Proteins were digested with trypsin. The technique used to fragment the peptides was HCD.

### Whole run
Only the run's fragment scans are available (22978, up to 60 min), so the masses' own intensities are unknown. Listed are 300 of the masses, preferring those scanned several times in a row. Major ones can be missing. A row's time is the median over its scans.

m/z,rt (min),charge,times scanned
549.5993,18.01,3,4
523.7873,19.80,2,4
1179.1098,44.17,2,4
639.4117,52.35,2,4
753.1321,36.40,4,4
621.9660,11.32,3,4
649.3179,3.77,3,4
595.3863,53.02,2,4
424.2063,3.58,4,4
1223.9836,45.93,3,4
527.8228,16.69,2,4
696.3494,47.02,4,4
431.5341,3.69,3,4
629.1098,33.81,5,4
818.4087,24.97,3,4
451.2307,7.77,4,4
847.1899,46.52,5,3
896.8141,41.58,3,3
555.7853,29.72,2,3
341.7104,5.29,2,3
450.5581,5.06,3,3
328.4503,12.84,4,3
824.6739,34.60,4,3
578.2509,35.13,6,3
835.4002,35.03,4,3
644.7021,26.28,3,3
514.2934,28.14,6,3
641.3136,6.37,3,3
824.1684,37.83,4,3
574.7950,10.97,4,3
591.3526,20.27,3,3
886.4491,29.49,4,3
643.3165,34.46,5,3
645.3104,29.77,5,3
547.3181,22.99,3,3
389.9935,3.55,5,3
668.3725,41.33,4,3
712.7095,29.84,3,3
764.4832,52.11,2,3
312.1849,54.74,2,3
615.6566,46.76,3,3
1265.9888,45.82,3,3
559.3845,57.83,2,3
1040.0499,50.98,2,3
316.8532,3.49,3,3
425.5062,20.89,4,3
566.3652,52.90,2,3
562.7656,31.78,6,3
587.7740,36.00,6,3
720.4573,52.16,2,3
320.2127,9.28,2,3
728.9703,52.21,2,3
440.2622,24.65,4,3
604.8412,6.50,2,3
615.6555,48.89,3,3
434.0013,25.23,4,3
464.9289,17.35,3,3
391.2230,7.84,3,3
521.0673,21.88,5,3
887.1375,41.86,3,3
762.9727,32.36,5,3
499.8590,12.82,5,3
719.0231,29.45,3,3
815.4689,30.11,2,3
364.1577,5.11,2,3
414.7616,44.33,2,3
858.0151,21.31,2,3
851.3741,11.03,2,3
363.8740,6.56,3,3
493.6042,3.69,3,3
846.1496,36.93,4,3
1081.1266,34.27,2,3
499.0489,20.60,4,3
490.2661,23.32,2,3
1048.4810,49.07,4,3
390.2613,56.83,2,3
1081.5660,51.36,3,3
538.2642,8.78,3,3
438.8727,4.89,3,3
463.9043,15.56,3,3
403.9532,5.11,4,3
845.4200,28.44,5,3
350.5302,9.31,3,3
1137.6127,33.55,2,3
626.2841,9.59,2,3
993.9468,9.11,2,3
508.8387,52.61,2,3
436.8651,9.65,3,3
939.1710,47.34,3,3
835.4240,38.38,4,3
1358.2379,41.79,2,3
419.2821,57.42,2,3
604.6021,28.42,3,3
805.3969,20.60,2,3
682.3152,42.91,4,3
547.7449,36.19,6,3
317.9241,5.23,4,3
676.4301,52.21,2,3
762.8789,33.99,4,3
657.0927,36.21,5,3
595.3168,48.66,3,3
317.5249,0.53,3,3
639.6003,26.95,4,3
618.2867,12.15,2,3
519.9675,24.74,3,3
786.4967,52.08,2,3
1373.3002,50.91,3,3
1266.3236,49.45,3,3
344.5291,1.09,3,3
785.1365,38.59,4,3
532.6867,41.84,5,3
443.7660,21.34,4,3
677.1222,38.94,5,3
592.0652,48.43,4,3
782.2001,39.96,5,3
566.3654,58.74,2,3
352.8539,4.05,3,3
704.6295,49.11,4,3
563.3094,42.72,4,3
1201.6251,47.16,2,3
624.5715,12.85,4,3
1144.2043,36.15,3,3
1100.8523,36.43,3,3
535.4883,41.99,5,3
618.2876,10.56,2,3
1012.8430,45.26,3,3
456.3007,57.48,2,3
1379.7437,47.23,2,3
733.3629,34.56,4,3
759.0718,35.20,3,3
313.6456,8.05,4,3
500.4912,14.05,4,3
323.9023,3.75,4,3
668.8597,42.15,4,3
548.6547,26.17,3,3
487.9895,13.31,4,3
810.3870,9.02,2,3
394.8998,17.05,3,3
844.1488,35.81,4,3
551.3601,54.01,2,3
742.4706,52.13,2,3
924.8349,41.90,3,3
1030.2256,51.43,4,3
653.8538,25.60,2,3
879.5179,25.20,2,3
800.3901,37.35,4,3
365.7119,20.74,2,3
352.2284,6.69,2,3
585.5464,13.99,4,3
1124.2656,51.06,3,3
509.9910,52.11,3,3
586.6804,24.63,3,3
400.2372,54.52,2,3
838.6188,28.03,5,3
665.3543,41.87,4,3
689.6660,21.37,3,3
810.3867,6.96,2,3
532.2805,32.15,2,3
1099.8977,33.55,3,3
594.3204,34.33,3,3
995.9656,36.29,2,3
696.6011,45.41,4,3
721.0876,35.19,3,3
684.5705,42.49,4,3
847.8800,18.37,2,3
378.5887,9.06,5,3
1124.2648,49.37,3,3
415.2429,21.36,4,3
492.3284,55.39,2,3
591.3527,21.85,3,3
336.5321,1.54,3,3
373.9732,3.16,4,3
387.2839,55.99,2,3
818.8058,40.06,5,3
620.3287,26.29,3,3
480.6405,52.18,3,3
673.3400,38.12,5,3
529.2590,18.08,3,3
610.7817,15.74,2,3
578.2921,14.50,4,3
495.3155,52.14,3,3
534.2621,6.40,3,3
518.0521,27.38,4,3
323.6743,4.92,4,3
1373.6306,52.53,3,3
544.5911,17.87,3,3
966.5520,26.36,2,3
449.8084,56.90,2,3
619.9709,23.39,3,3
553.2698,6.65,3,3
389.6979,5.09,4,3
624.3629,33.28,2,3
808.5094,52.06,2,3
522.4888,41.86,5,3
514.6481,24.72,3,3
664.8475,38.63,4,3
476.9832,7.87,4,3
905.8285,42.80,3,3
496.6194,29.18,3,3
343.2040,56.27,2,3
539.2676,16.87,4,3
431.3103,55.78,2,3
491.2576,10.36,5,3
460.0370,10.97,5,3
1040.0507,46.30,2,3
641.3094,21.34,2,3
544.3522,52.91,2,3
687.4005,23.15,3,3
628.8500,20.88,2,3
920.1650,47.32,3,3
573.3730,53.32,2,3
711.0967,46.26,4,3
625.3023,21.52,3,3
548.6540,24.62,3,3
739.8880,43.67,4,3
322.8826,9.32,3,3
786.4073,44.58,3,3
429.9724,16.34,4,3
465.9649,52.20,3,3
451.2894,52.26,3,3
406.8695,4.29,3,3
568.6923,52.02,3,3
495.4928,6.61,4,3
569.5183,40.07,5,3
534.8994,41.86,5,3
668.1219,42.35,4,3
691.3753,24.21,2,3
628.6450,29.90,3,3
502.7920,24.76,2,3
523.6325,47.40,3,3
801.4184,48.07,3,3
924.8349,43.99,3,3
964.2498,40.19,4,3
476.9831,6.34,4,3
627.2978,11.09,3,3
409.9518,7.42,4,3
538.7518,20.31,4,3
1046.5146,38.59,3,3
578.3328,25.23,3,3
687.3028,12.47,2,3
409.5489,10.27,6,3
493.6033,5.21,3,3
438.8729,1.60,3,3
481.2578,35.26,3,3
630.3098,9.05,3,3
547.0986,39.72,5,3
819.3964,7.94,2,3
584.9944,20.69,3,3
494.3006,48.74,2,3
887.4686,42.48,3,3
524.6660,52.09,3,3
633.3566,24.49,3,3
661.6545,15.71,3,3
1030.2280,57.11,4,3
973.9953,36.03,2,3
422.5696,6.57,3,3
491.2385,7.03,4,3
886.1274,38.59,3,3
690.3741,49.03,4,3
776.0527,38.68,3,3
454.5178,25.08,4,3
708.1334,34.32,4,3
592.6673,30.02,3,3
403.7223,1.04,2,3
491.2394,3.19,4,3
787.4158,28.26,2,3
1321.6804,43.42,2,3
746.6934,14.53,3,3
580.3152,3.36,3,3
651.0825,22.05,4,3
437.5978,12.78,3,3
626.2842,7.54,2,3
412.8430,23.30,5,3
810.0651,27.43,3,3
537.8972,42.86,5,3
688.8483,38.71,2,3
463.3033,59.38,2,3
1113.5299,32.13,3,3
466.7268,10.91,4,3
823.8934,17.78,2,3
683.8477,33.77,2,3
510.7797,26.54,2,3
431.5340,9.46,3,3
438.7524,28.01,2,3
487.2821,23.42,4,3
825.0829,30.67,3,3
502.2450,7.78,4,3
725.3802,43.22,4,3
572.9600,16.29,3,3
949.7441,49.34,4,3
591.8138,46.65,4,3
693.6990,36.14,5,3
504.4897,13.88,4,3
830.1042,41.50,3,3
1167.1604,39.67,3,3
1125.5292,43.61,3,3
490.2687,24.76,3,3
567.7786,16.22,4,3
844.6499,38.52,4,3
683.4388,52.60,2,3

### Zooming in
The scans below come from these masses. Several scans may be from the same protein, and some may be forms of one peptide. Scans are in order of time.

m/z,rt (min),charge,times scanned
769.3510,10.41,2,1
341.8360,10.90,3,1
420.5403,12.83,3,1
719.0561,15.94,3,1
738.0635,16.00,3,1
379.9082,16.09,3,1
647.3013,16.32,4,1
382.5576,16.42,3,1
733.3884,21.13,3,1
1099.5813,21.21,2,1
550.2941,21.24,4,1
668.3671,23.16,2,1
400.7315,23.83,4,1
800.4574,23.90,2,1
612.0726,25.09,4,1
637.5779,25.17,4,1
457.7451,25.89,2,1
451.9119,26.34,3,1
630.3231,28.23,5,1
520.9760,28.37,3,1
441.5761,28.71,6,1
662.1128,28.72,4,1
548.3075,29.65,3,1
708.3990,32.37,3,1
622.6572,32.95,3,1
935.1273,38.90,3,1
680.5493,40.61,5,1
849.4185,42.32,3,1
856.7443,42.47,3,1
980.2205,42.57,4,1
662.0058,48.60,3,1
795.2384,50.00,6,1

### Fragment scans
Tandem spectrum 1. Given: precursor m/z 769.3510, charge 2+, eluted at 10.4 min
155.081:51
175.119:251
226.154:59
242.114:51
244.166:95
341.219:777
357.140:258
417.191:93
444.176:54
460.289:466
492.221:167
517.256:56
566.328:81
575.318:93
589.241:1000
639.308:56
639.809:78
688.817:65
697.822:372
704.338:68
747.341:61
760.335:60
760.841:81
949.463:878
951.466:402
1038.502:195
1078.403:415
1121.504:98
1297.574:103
Peptide call: MERGN[Deamidated]GSTEDLTAR
Confidence: very likely
Interpreted peaks:
ion	m/z
b5	589.24
y9	949.46
y4	460.29
b10	1078.40
y1	175.12
y11	1121.50
b3	417.19
y5	575.32
p-NH3++	760.84
y12++ iso1	639.81
p-H2O++	760.34
y12++	639.31

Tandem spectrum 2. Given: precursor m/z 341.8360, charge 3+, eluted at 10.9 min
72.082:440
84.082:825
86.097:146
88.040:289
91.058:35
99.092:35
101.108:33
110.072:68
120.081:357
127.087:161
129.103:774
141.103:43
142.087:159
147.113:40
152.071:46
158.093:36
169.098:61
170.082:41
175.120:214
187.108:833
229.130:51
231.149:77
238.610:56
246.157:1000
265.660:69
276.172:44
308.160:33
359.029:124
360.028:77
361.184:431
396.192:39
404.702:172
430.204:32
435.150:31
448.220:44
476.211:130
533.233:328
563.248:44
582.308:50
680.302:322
Peptide call: GAFTAVDGER via the M+1 peak
Confidence: likely
Interpreted peaks:
ion	m/z
immonium V	72.08
y3	361.18
immonium F	120.08
immonium D	88.04
y1	175.12
y4	476.21
y4++	238.61
b5	448.22
y1-NH3	158.09

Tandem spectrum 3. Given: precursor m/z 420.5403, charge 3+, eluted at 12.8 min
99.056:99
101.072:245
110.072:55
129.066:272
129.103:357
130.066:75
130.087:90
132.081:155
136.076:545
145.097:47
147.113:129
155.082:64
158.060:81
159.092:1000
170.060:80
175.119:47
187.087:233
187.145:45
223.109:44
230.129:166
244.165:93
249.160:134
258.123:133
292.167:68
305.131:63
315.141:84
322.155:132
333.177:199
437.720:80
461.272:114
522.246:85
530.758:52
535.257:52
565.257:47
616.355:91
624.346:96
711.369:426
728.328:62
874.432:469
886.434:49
Peptide call: AGAWYSYKGEK
Confidence: near certain
Interpreted peaks:
ion	m/z
immonium W	159.09
immonium Y	136.08
y7	874.43
y6	711.37
y1-H2O	129.10
b2	129.07
a2	101.07
y3	333.18
internal AW-CO	230.13
internal AW	258.12
y1	147.11
y4	461.27
y1-NH3	130.09
y8-NH3++	522.25
y7++	437.72
internal YK	292.17
y8++	530.76

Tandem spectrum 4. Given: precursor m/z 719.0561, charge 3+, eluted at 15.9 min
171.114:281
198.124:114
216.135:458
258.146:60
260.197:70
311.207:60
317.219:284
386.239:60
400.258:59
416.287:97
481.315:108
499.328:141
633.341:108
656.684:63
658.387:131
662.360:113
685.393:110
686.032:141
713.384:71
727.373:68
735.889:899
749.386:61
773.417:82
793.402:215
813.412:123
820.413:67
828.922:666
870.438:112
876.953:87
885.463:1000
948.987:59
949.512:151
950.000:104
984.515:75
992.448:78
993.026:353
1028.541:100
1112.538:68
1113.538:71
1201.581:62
Peptide call: VASKLADLRGQNEDQNVGIK
Confidence: near certain
Interpreted peaks:
ion	m/z
y16++	885.46
y13++	735.89
y15++	828.92
internal SK	216.14
y18++	993.03
y3	317.22
b2	171.11
y14++	793.40
y17++	949.51
b5	499.33
y19+++	686.03
y6	658.39
b15++	813.41
internal SK-H2O	198.12
b16++	870.44
b7	685.39
b5-H2O	481.32
y17+++	633.34
y19++	1028.54
y4	416.29
y16-NH3++	876.95
y7	773.42
y18-NH3++	984.52
p-NH3+++	713.38
y2	260.20
y13-NH3++	727.37
y15-NH3++	820.41
y11	1201.58
b14++	749.39
b3	258.15
b4	386.24
internal ASKL	400.26

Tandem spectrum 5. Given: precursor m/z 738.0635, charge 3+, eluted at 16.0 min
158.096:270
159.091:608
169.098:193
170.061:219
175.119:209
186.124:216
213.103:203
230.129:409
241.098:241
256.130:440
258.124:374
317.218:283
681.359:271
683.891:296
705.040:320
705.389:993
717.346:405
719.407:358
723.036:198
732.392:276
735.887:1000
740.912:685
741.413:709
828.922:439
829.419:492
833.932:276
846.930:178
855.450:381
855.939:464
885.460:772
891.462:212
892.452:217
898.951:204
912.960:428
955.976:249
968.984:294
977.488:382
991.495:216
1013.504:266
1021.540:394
Peptide call: VASK[Carbamidomethyl]LADLRGQNEDQNVGIK
Confidence: long shot
Interpreted peaks:
ion	m/z
y13++	735.89
y16++	885.46
y15++ iso1	829.42
y15++	828.92
y18++	1021.54
y19+++	705.04
y3	317.22
p-NH3+++	732.39
y18+++	681.36
b16++	898.95

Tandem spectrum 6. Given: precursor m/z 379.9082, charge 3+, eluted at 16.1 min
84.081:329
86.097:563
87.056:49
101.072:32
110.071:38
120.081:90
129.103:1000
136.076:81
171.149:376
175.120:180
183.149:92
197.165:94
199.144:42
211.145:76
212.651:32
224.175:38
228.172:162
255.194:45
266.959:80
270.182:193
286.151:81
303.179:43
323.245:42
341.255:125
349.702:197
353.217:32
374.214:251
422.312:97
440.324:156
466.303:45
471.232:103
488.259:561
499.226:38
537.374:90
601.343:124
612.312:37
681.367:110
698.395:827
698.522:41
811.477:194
Peptide call: VVKLPLNAQR
Confidence: near certain
Interpreted peaks:
ion	m/z
y6	698.40
immonium L/I	86.10
y4	488.26
a2	171.15
immonium K-NH3	84.08
y3	374.21
y6++	349.70
y7	811.48
y1	175.12
internal VK	228.17
b4	440.32
internal VKL	341.26
y5	601.34
y6-NH3	681.37
y4-NH3	471.23
b4-H2O	422.31
internal LP-CO	183.15
b5	537.37
y2-NH3	286.15
internal LP	211.15
immonium N	87.06
y2	303.18
b2	199.14
immonium Q	101.07

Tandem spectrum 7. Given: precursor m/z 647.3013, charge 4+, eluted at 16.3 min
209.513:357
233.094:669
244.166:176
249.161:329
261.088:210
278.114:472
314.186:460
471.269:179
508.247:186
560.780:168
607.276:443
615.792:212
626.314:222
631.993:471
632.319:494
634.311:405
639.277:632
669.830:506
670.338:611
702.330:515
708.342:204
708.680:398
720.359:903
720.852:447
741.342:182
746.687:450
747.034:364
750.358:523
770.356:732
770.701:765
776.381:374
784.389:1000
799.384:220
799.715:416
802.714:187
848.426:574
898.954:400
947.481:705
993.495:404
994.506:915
Peptide call: YNAN[Deamidated]DNPTKQTAFSQYDRPQAR
Confidence: toss-up
Not ruled out: YNANDN[Deamidated]PTKQTAFSQYDRPQAR (long shot)
Positional isomers that this scan does not fully resolve.
Interpreted peaks for the first candidate:
ion	m/z
y13++	784.39
y12++	720.36
y20+++	770.36
y16++	947.48
y11++ iso1	670.34
y14++	848.43
y11++	669.83
b2	278.11
y16+++	631.99
y5++	314.19
y19+++	746.69
y10++	634.31
y15++	898.95
y18+++ iso1	708.68
b2-NH3	261.09
y18+++	708.34
y8-H2O++	508.25
y4	471.27
y9++	560.78

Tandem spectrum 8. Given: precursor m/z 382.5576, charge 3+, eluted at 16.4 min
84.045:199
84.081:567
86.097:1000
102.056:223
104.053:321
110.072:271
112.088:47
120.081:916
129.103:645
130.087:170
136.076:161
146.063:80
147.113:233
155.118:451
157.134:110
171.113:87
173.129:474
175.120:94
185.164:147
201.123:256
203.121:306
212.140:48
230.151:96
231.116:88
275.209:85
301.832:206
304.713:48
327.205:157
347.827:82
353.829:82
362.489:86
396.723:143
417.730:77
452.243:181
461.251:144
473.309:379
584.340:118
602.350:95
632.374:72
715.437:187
Peptide call: VMSLLEPTKK
Confidence: very likely
Interpreted peaks:
ion	m/z
immonium L/I	86.10
y1-H2O	129.10
immonium K-NH3	84.08
y4	473.31
immonium M	104.05
a2	203.12
y1	147.11
immonium E	102.06
immonium E-H2O	84.05
y6	715.44
y1-NH3	130.09
internal PTK	327.21
y5-H2O	584.34
y5	602.35
b2	231.12
y2	275.21

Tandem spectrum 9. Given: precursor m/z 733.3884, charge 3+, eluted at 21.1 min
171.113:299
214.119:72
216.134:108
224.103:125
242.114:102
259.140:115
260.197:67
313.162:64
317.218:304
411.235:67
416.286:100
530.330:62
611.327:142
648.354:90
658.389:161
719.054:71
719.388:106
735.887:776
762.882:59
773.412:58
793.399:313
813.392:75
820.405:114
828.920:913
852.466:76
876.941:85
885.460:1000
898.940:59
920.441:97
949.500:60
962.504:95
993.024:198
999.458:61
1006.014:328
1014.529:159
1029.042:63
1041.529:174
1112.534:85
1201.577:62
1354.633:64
Against scan 4, this peptide measures about 43.00 Da heavier. Shared peaks include scan 4's y4, y6, y7, y11, y13++, y14++, y15++ and y16++. Moved by the same mass, divided by the ion's charge: scan 4's y18++ to 1014.53.
Peptide call: VASK[Carbamyl]LADLRGQNEDQNVGIK
Confidence: likely
Not ruled out: [Carbamyl]-VASKLADLRGQNEDQNVGIK (long shot)
Positional isomers that this scan does not fully resolve.
Interpreted peaks for the first candidate:
ion	m/z
y16++	885.46
y15++	828.92
y13++	735.89
y18-NH3++	1006.01
y14++	793.40
y3	317.22
b2	171.11
y19-NH3++	1041.53
y6	658.39
y18++	1014.53
internal SK[Carbamyl]	259.14
y15-NH3++	820.41
y4	416.29
y17-NH3++	962.50
y16-NH3++	876.94
internal NV	214.12
y2	260.20
b4-H2O	411.24
y5	530.33
y11	1201.58
y7	773.41

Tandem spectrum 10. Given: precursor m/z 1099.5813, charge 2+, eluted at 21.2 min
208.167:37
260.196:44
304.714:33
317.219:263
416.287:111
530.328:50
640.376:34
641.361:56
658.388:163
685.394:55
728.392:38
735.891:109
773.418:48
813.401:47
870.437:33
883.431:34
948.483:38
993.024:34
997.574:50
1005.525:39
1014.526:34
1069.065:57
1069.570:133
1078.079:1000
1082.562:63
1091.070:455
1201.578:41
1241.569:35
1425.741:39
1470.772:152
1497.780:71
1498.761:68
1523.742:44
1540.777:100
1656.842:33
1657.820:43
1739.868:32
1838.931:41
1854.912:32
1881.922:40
Relative to scan 4, the neutral mass is about 43.00 Da heavier. The peaks in common include scan 4's y2, y3, y4, y6, y7, y11, y13++ and y18++. Shifted by that mass: scan 4's b7 to 728.39.
Peptide call: [Carbamyl]-VASKLADLRGQNEDQNVGIK
Confidence: likely
Not ruled out: VASK[Carbamyl]LADLRGQNEDQNVGIK (long shot)
Positional isomers that this scan does not fully resolve.
Interpreted peaks for the first candidate:
ion	m/z
p-NH3++	1091.07
y3	317.22
y6	658.39
y13	1470.77
y4	416.29
y13++	735.89
b14	1540.78
y6-NH3	641.36
b9	997.57
y5	530.33
y7	773.42
b14-NH3	1523.74
y2	260.20
y11	1201.58
b17	1881.92
b13	1425.74
b7	728.39
y18++	993.02
b16-NH3++	883.43
y15	1656.84

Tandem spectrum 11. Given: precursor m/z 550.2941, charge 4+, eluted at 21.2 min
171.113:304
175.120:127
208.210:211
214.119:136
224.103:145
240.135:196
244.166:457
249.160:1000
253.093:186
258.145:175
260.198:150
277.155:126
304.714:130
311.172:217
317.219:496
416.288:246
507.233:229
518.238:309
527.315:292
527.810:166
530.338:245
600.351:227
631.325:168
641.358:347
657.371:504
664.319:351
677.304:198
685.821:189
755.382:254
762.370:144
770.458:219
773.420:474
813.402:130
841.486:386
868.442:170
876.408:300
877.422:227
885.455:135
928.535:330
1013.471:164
Against scan 4, this peptide measures about 43.00 Da heavier. Recurring here: that scan's b2, b3, y2, y3, y4, y7 and y16++.
Peptide call: VASK[Carbamyl]LADLRGQNEDQNVGIK
Confidence: toss-up
Not ruled out: [Carbamyl]-VASKLADLRGQNEDQNVGIK (long shot)
Positional isomers that this scan does not fully resolve.
Interpreted peaks for the first candidate:
ion	m/z
y3	317.22
y7	773.42
b8	841.49
y6-NH3	641.36
b2	171.11
y4	416.29
y5	530.34
b3-H2O	240.14
b3	258.15
b10++	527.81
y2	260.20
b14-NH3++	762.37
y16++	885.46

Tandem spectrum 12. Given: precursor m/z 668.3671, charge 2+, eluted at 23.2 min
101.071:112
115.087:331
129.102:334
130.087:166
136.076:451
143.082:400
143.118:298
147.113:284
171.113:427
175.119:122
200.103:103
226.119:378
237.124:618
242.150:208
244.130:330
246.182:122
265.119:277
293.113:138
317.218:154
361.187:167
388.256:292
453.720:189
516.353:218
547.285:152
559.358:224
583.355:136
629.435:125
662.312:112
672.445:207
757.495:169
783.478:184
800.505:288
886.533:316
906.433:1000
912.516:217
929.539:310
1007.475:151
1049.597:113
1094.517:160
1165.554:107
Peptide call: AATYEQIK[Carbamyl]AAVK
Confidence: very likely
Interpreted peaks:
ion	m/z
internal TY-CO	237.12
immonium Y	136.08
internal AV	171.11
b2	143.08
b3-H2O	226.12
y1-H2O	129.10
a2	115.09
b3	244.13
y8	929.54
internal AV-CO	143.12
y4	388.26
y7	800.51
y1	147.11
internal TY	265.12
y5	559.36
y8-NH3	912.52
internal QI	242.15
y6	672.45
y7-NH3	783.48
y1-NH3	130.09
y3	317.22
internal YE	293.11
y2	246.18
immonium Q	101.07

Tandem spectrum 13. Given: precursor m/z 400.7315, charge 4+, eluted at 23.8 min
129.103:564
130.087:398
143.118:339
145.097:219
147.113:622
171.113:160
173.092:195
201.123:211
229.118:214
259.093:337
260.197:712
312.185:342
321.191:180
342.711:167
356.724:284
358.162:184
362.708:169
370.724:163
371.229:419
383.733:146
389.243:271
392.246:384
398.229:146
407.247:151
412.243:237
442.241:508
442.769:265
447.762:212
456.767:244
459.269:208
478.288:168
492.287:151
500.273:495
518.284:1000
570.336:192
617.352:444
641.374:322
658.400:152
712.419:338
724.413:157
Peptide call: RGIDKAVTAAVEELK
Confidence: near certain
Interpreted peaks:
ion	m/z
y4	518.28
y2	260.20
y1	147.11
y1-H2O	129.10
b4	442.24
y4-H2O	500.27
y5	617.35
y3-H2O	371.23
y1-NH3	130.09
b6-H2O++	312.19
internal GI-CO	143.12
internal EE	259.09
b6	641.37
y3	389.24
b9++	456.77
b8-H2O++	412.24
internal TA-CO	145.10
internal ID	229.12
b9-H2O++	447.76
internal VT	201.12
internal TA	173.09
b5	570.34
internal VEE	358.16
b6++	321.19
b7++	370.72
internal GI	171.11
b10++	492.29

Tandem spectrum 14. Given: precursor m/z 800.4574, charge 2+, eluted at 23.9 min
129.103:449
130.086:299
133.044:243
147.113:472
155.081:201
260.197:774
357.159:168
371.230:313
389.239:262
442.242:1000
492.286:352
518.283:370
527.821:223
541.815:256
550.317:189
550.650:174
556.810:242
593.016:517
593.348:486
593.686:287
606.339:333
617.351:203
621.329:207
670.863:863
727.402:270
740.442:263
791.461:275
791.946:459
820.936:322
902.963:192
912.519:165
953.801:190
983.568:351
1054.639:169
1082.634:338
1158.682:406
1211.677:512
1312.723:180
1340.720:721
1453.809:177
The same neutral mass as scan 13, in a different charge state and at about the same time. The peaks in common include scan 13's b4, b10++, y1, y2, y3, y4 and y5.
Peptide call: RGIDKAVTAAVEELK
Confidence: near certain
Interpreted peaks:
ion	m/z
b4	442.24
b13++	670.86
y2	260.20
b13	1340.72
b12	1211.68
y1	147.11
p-NH3++	791.95
y1-H2O	129.10
y11	1158.68
y4	518.28
b10++	492.29
b10	983.57
b11	1082.63
b12++	606.34
y3-H2O	371.23
y1-NH3	130.09
b14++	727.40
b7	740.44
y3	389.24
b11++	541.82
y5	617.35
a13	1312.72
b14	1453.81
a11	1054.64
b9	912.52

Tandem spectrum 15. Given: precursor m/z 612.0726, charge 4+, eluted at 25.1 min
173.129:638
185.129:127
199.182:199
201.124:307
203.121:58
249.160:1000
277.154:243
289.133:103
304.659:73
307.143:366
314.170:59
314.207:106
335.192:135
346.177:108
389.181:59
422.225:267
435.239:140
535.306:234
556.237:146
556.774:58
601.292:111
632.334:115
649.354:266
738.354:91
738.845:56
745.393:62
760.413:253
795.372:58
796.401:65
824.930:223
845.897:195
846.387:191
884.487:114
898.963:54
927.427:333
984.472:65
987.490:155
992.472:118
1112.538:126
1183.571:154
Peptide call: LAELEKKAHEIAGEEFNLSSTK via the M+1 peak
Confidence: very likely
Interpreted peaks:
ion	m/z
y4	422.23
y6	649.35
b14++	760.41
y5	535.31
b15++	824.93
y3	335.19
b2	185.13
b3	314.17

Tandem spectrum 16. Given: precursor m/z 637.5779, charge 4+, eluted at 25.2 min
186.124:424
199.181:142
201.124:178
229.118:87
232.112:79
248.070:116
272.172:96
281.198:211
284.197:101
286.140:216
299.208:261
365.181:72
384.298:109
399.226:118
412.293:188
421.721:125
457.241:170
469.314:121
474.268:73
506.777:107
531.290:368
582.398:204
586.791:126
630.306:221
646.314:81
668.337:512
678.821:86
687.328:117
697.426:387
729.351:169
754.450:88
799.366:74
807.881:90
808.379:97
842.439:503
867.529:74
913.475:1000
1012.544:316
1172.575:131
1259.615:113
Peptide call: no reliable match

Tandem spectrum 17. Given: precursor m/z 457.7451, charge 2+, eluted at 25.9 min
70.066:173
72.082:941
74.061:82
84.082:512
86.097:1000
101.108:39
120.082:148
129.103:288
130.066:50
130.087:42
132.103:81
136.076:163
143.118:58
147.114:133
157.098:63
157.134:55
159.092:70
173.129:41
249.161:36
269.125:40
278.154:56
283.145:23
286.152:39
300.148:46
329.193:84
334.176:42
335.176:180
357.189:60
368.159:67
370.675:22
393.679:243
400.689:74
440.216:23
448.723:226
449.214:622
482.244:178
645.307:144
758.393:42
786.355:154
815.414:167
Peptide call: VGIYFGMK
Confidence: near certain
Interpreted peaks:
ion	m/z
immonium L/I	86.10
immonium V	72.08
immonium K-NH3	84.08
a2	129.10
y3	335.18
y4	482.24
y7	815.41
immonium Y	136.08
immonium F	120.08
y5	645.31
y1	147.11
internal YFG	368.16
b2	157.10
y2	278.15
internal GIY	334.18
y6	758.39
y1-NH3	130.09
immonium K	101.11

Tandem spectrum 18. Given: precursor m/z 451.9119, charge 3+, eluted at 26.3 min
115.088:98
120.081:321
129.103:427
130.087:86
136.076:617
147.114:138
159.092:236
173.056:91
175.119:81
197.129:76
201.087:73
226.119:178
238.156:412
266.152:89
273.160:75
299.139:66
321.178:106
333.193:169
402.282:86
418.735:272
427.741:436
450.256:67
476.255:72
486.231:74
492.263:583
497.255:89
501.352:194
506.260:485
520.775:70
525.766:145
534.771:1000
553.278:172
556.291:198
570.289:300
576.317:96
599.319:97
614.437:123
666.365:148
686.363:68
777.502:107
Peptide call: DGGFAEYIVVKR
Confidence: near certain
Interpreted peaks:
ion	m/z
immonium Y	136.08
immonium F	120.08
y4	501.35
y5	614.44
y6	777.50
b2	173.06
y3	402.28
y1	175.12

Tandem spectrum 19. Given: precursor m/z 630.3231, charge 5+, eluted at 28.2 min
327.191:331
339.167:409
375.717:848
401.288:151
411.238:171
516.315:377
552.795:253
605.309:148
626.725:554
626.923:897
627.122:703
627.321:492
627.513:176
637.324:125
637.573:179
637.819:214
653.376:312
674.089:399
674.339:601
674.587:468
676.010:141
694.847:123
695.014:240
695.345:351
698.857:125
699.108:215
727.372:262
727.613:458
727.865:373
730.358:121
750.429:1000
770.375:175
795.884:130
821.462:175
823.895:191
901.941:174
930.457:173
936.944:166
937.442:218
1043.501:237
Peptide call: QLNVFEGERVERGDVISDGPEAPHDILR
Confidence: toss-up
Interpreted peaks:
ion	m/z
y6	750.43
p-NH3^5	626.92
y6++	375.72
p-NH3^5 iso1	627.12
p-H2O^5	626.73
p-NH3^5 iso2	627.32
b3-NH3	339.17
y4	516.32
y5++	327.19
y5	653.38
y10++	552.80
y7	821.46
y7++	411.24
y3	401.29

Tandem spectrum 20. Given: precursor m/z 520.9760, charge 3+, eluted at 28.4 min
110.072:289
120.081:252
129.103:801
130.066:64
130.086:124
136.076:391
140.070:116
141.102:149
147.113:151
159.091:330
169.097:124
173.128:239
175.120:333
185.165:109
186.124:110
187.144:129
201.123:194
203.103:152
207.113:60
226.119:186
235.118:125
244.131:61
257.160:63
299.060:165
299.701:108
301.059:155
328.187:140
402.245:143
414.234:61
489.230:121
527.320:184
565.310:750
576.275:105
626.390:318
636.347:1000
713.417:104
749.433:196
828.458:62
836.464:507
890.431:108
Peptide call: VAKDLVVSLAYQVR
Confidence: near certain
Interpreted peaks:
ion	m/z
y5	636.35
y4	565.31
y7	836.46
immonium Y	136.08
y1	175.12
b6	626.39
internal SL-CO	173.13
y6	749.43
internal SL	201.12
b5	527.32
b3-H2O++	141.10
y3	402.25
internal DLV	328.19
y2-NH3	257.16
b4	414.23
internal KD	244.13

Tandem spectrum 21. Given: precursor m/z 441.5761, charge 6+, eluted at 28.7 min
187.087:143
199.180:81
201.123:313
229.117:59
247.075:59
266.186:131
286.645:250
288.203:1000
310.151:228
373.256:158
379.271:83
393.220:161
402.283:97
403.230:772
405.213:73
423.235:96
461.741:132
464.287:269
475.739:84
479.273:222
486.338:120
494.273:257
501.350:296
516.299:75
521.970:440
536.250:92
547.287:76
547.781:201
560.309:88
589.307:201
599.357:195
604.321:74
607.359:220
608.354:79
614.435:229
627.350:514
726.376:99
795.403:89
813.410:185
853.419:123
Peptide call: TAHIALMDIDPTRLEESHIVVRK
Confidence: very likely
Interpreted peaks:
ion	m/z
y13+++	521.97
y4	501.35
b5	494.27
y5	614.44
b3	310.15
b6	607.36
b8	853.42
internal PTRLEE	726.38
y3	402.28
b4	423.24
y14+++	560.31

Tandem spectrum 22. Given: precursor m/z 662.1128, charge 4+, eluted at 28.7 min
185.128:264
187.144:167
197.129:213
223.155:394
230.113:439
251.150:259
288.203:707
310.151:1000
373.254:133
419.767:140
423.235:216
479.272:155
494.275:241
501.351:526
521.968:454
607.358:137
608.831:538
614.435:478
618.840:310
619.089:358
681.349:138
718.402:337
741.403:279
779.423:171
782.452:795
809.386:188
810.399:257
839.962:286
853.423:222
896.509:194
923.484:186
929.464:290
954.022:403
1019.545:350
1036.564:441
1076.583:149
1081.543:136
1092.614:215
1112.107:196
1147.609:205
Peptide call: TAHIALMDIDPTRLEESHIVVRK via the M+1 peak
Confidence: near certain
Interpreted peaks:
ion	m/z
b3	310.15
y13++	782.45
y4	501.35
y5	614.44
y13+++	521.97
y16++	954.02
internal HI-CO	223.16
y21++++ iso1	619.09
y17++	1019.55
y21++++	618.84
y14++	839.96
y19+++	741.40
internal IA	185.13
internal HI	251.15
b5	494.28
b8	853.42
b4	423.24
y15++	896.51
y7++	419.77
b6	607.36
b10	1081.54

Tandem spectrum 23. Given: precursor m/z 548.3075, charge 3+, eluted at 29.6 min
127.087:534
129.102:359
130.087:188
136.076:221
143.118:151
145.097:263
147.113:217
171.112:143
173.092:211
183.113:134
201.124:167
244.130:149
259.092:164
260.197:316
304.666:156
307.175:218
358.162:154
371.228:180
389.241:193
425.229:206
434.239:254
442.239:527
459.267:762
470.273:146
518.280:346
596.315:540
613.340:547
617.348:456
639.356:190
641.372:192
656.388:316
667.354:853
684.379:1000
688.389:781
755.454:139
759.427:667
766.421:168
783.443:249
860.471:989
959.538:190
Against scan 14, this peptide measures about 43.00 Da heavier. The peaks in common include that scan's b4, y1, y2, y3, y4 and y5. Shifted by that mass: that scan's b7 to 783.44.
Peptide call: RGIDK[Carbamyl]AVTAAVEELK
Confidence: very likely
Interpreted peaks:
ion	m/z
b6	684.38
y8	860.47
b6-NH3	667.35
y6	688.39
y7	759.43
b5	613.34
b5-NH3	596.32
b4	442.24
y5	617.35
y1-H2O	129.10
y4	518.28
y2	260.20
a6	656.39
internal TA-CO	145.10
b8-NH3++	434.24
b7	783.44
b5++	307.18
y1	147.11
internal TA	173.09
y3	389.24
y9	959.54
y1-NH3	130.09
y3-H2O	371.23
b7-NH3	766.42
internal VT	201.12
internal EE	259.09
internal VEE	358.16
internal GI-CO	143.12
internal TAA	244.13
internal GI	171.11
a7	755.45
internal VT-H2O	183.11

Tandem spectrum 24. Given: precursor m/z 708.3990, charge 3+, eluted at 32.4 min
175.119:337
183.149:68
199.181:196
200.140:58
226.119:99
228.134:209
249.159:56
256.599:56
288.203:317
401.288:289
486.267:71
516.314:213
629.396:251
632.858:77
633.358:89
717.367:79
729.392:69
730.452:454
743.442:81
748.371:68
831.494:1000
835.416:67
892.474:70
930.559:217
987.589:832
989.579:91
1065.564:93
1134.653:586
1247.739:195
Peptide call: AGVYDKNKLFGVTTLDIIR
Confidence: near certain
Interpreted peaks:
ion	m/z
y7	831.49
y9	987.59
y10	1134.65
y6	730.45
y1	175.12
y2	288.20
y3	401.29
y5	629.40
y8	930.56
y4	516.31
b3	228.13
y11	1247.74
b9-H2O++	486.27
b7	748.37
a3	200.14

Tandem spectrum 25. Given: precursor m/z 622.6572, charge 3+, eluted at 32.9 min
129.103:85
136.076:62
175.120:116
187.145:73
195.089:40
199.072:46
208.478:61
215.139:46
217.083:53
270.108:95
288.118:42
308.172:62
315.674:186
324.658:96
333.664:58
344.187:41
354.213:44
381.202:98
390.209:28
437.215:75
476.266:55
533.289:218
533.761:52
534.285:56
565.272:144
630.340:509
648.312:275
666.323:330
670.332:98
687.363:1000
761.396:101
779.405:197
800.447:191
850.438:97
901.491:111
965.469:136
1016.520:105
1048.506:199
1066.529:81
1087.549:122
Peptide call: HGLEQTIADTLGPGGIMR
Confidence: near certain
Interpreted peaks:
ion	m/z
y7	687.36
y6	630.34
b6	666.32
b6-H2O	648.31
y5	533.29
b10-H2O	1048.51
b7	779.41
y8	800.45
y6++	315.67
b5	565.27
b9	965.47
y11	1087.55
y1	175.12
y9	901.49
y10	1016.52
b7-H2O	761.40
y7-NH3	670.33
b7-H2O++	381.20
b8	850.44
b6-H2O++	324.66
internal ADT-H2O	270.11
b10	1066.53
b4	437.22
internal TI-CO	187.15
b3	308.17
b6++	333.66
y4	476.27
internal DT	217.08
b10++	533.76
internal TI	215.14
internal DT-H2O	199.07
internal ADT	288.12
y7++	344.19
b2	195.09
b7++	390.21

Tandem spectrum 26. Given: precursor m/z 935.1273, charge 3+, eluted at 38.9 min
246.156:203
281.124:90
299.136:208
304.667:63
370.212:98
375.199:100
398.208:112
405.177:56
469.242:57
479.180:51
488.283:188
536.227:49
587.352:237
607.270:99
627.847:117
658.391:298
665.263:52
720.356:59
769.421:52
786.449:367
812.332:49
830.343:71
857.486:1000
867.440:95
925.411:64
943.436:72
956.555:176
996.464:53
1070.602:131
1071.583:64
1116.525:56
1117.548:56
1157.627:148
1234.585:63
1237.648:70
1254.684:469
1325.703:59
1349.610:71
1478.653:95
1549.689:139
Peptide call: ASYTMEFLKYDEAPSNVAQAVIEAR
Confidence: near certain
Interpreted peaks:
ion	m/z
y8	857.49
y12	1254.68
y7	786.45
y6	658.39
y5	587.35
internal PSN	299.14
y2	246.16
y4	488.28
y9	956.56
y11	1157.63
b13	1549.69
y10	1070.60
y12++	627.85
y3	375.20
internal VAQA	370.21
b12	1478.65
internal PSN-H2O	281.12
b11	1349.61
b7	830.34
y12-NH3	1237.65
b8-H2O	925.41
b10	1234.59
internal PSNVA	469.24
b4-H2O	405.18
b6-H2O	665.26
y7-NH3	769.42
internal YDEA	479.18
b7-H2O	812.33

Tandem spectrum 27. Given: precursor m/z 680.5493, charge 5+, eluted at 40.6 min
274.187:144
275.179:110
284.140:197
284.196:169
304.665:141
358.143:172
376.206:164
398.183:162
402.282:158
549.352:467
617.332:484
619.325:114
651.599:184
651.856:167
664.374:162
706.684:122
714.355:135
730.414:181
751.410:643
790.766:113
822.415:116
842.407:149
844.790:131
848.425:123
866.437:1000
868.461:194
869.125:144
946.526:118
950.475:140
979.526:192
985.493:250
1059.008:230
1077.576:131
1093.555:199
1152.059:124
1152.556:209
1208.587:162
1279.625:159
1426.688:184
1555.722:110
Peptide call: LGIVKPWNSTWFANTKEFADNLDSDFKVR
Confidence: near certain
Interpreted peaks:
ion	m/z
y7	866.44
y6	751.41
y4	549.35
y17++	985.49
y18++	1059.01
y19++ iso1	1152.56
y9	1093.56
internal PW	284.14
y8	979.53
y12	1426.69
b3	284.20
y6++	376.21
internal PWN	398.18
y10	1208.59
y5	664.37
y11	1279.63
y3	402.28
y14++	842.41
y2	274.19
y19++	1152.06
y7-H2O	848.43
y13	1555.72
y4++	275.18

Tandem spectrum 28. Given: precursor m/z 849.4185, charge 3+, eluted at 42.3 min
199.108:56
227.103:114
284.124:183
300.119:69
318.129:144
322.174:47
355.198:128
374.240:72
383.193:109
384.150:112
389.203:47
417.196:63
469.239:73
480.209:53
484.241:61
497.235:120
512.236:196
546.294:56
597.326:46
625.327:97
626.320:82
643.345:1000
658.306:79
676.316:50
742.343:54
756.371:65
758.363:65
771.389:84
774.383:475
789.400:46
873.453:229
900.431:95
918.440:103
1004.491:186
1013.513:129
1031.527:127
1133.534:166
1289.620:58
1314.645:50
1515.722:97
Peptide call: TTDVTGTIELPEGVEMVMPGDNIK
Confidence: near certain
Interpreted peaks:
ion	m/z
y6	643.35
y7	774.38
y8	873.45
internal PEGVE	512.24
y9	1004.49
internal PEG	284.12
y10	1133.53
b3	318.13
b10-H2O	1013.51
b10	1031.53
internal PGDNI	497.24
internal PE	227.10
internal PGDN	384.15
internal PEGV	383.19
b9	918.44
y14	1515.72
y6-H2O	625.33
b9-H2O	900.43
b8-H2O	771.39
y6-NH3	626.32
b7-H2O	658.31
y3	374.24
b3-H2O	300.12
y7-H2O	756.37
y14++	758.36
b4	417.20
y12	1289.62
internal PE-CO	199.11
y5	546.29
b7	676.32
b13	1314.65
y6++	322.17
a4	389.20
b8	789.40

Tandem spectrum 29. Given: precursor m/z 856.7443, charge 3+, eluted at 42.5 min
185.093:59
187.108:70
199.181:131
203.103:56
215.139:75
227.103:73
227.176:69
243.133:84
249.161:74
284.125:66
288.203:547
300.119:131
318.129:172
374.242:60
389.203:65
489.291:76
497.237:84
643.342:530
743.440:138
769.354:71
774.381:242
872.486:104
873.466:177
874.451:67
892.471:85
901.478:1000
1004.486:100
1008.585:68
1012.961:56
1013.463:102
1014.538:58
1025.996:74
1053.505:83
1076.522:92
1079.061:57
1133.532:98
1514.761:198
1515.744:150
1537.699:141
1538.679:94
Peptide call: TTDVTGTIELPEGVEMVMPGDNIK with a sodium ion in place of a proton (+21.982 Da); the site is not settled
Confidence: toss-up
Interpreted peaks:
ion	m/z
y6	643.34
y7	774.38
y8	873.47
b3	318.13
y14	1515.74
b3-H2O	300.12
y9	1004.49
y10	1133.53
y20++	1076.52
internal PGDNI	497.24
b10	1053.51
y19++	1026.00
internal PEG	284.13
y3	374.24
b2-H2O	185.09
b2	203.10

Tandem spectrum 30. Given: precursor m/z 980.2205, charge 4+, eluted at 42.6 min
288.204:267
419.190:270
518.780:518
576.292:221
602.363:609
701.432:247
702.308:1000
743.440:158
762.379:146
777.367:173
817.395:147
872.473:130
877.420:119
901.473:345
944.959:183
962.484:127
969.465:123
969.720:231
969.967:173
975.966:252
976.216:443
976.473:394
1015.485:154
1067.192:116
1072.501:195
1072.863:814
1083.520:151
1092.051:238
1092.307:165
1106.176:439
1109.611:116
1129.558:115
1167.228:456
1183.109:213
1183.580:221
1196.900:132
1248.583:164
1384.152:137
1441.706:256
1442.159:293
Peptide call: MMRPGEPPTREAAESLFENLFFSEDRYDLSAVGR
Confidence: very likely
Interpreted peaks:
ion	m/z
b6	702.31
y28+++	1072.86
y6	602.36
y9++	518.78
y31+++	1167.23
p-NH3++++ iso1	976.22
b28+++	1106.18
p-NH3++++ iso2	976.47
b3	419.19
p-NH3++++	975.97
y10++	576.29
b19++	1072.50
y16++	944.96
b14++	777.37
b33+++	1248.58
b18++	1015.49
b24++	1384.15
b16++	877.42

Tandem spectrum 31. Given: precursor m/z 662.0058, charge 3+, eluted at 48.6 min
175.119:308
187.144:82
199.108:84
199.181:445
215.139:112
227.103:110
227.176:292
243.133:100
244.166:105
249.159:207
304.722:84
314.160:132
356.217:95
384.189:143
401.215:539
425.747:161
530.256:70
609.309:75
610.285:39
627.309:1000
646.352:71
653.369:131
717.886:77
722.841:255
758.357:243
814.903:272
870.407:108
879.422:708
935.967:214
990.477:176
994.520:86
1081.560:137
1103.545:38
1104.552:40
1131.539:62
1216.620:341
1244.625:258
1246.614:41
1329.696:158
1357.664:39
Peptide call: ILELAGFLDSYIPEPER, carrying a sodium ion in place of a proton (+21.982 Da) at an undetermined site
Confidence: very likely
Interpreted peaks:
ion	m/z
y5	627.31
y15++	879.42
y3	401.22
a2	199.18
a11	1216.62
y1	175.12
b2	227.18
y14++	814.90
b11	1244.63
y12++	722.84
y13++	758.36
y16++	935.97
y8	990.48
y3-NH3	384.19
b10	1081.56
y5++	314.16
internal LE-CO	215.14
internal PE	227.10
y15-H2O++	870.41
internal LE	243.13
b3	356.22
b9	994.52
internal PE-CO	199.11
y4	530.26
y5-NH3	610.29

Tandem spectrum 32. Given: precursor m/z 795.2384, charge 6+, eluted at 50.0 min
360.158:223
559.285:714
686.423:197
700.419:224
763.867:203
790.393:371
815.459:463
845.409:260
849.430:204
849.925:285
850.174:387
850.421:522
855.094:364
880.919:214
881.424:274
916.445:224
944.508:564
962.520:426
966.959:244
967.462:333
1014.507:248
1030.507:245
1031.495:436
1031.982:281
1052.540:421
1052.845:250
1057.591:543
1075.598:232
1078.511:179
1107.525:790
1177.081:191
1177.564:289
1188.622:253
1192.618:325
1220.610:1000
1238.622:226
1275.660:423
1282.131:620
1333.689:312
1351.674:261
Peptide call: EFFDLRPYGLIQMLDLLHPIYKETAAYGHFGREHFPWEK via the M+2 peak
Confidence: very likely
Interpreted peaks:
ion	m/z
b10-H2O	1220.61
b9-H2O	1107.53
y4	559.29
y21++	1282.13
y17++	1031.50
b6-H2O	790.39
y21+++	855.09
y16++ iso1	967.46
b11-H2O	1333.69
y14++ iso1	881.42
y13++	845.41
y25+++	1014.51
y16++	966.96
b10	1238.62
y15++	916.45
internal MLD	360.16
y14++	880.92
y12++	763.87
y19++	1177.08

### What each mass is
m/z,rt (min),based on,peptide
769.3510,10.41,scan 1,MERGN[Deamidated]GSTEDLTAR
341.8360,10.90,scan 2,GAFTAVDGER via the M+1 peak (uncertain)
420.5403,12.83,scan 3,AGAWYSYKGEK
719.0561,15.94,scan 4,VASKLADLRGQNEDQNVGIK
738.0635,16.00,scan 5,VASK[Carbamidomethyl]LADLRGQNEDQNVGIK (only a guess)
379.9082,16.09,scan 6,VVKLPLNAQR
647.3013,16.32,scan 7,YNAN[Deamidated]DNPTKQTAFSQYDRPQAR (only a guess)
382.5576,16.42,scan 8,VMSLLEPTKK
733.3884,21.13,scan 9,VASK[Carbamyl]LADLRGQNEDQNVGIK (site uncertain)
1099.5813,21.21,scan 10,[Carbamyl]-VASKLADLRGQNEDQNVGIK (site uncertain)
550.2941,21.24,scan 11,VASK[Carbamyl]LADLRGQNEDQNVGIK (site uncertain)
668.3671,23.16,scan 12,AATYEQIK[Carbamyl]AAVK
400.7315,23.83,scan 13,RGIDKAVTAAVEELK
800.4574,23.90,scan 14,RGIDKAVTAAVEELK
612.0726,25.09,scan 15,LAELEKKAHEIAGEEFNLSSTK via the M+1 peak
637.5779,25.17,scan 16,unknown
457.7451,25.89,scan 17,VGIYFGMK
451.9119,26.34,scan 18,DGGFAEYIVVKR
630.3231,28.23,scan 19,QLNVFEGERVERGDVISDGPEAPHDILR (uncertain)
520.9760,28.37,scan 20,VAKDLVVSLAYQVR
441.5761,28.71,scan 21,TAHIALMDIDPTRLEESHIVVRK
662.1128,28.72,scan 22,TAHIALMDIDPTRLEESHIVVRK via the M+1 peak
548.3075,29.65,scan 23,RGIDK[Carbamyl]AVTAAVEELK
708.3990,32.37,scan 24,AGVYDKNKLFGVTTLDIIR
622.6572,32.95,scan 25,HGLEQTIADTLGPGGIMR
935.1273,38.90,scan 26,ASYTMEFLKYDEAPSNVAQAVIEAR
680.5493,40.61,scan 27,LGIVKPWNSTWFANTKEFADNLDSDFKVR
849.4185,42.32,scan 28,TTDVTGTIELPEGVEMVMPGDNIK
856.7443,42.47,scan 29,TTDVTGTIELPEGVEMVMPGDNIK with a sodium ion in place of a proton (+21.982 Da) (unlocalised) (only a guess)
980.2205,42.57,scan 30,MMRPGEPPTREAAESLFENLFFSEDRYDLSAVGR
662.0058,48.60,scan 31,"ILELAGFLDSYIPEPER plus a sodium ion in place of a proton (+21.982 Da), site not determined"
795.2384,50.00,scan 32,EFFDLRPYGLIQMLDLLHPIYKETAAYGHFGREHFPWEK via the M+2 peak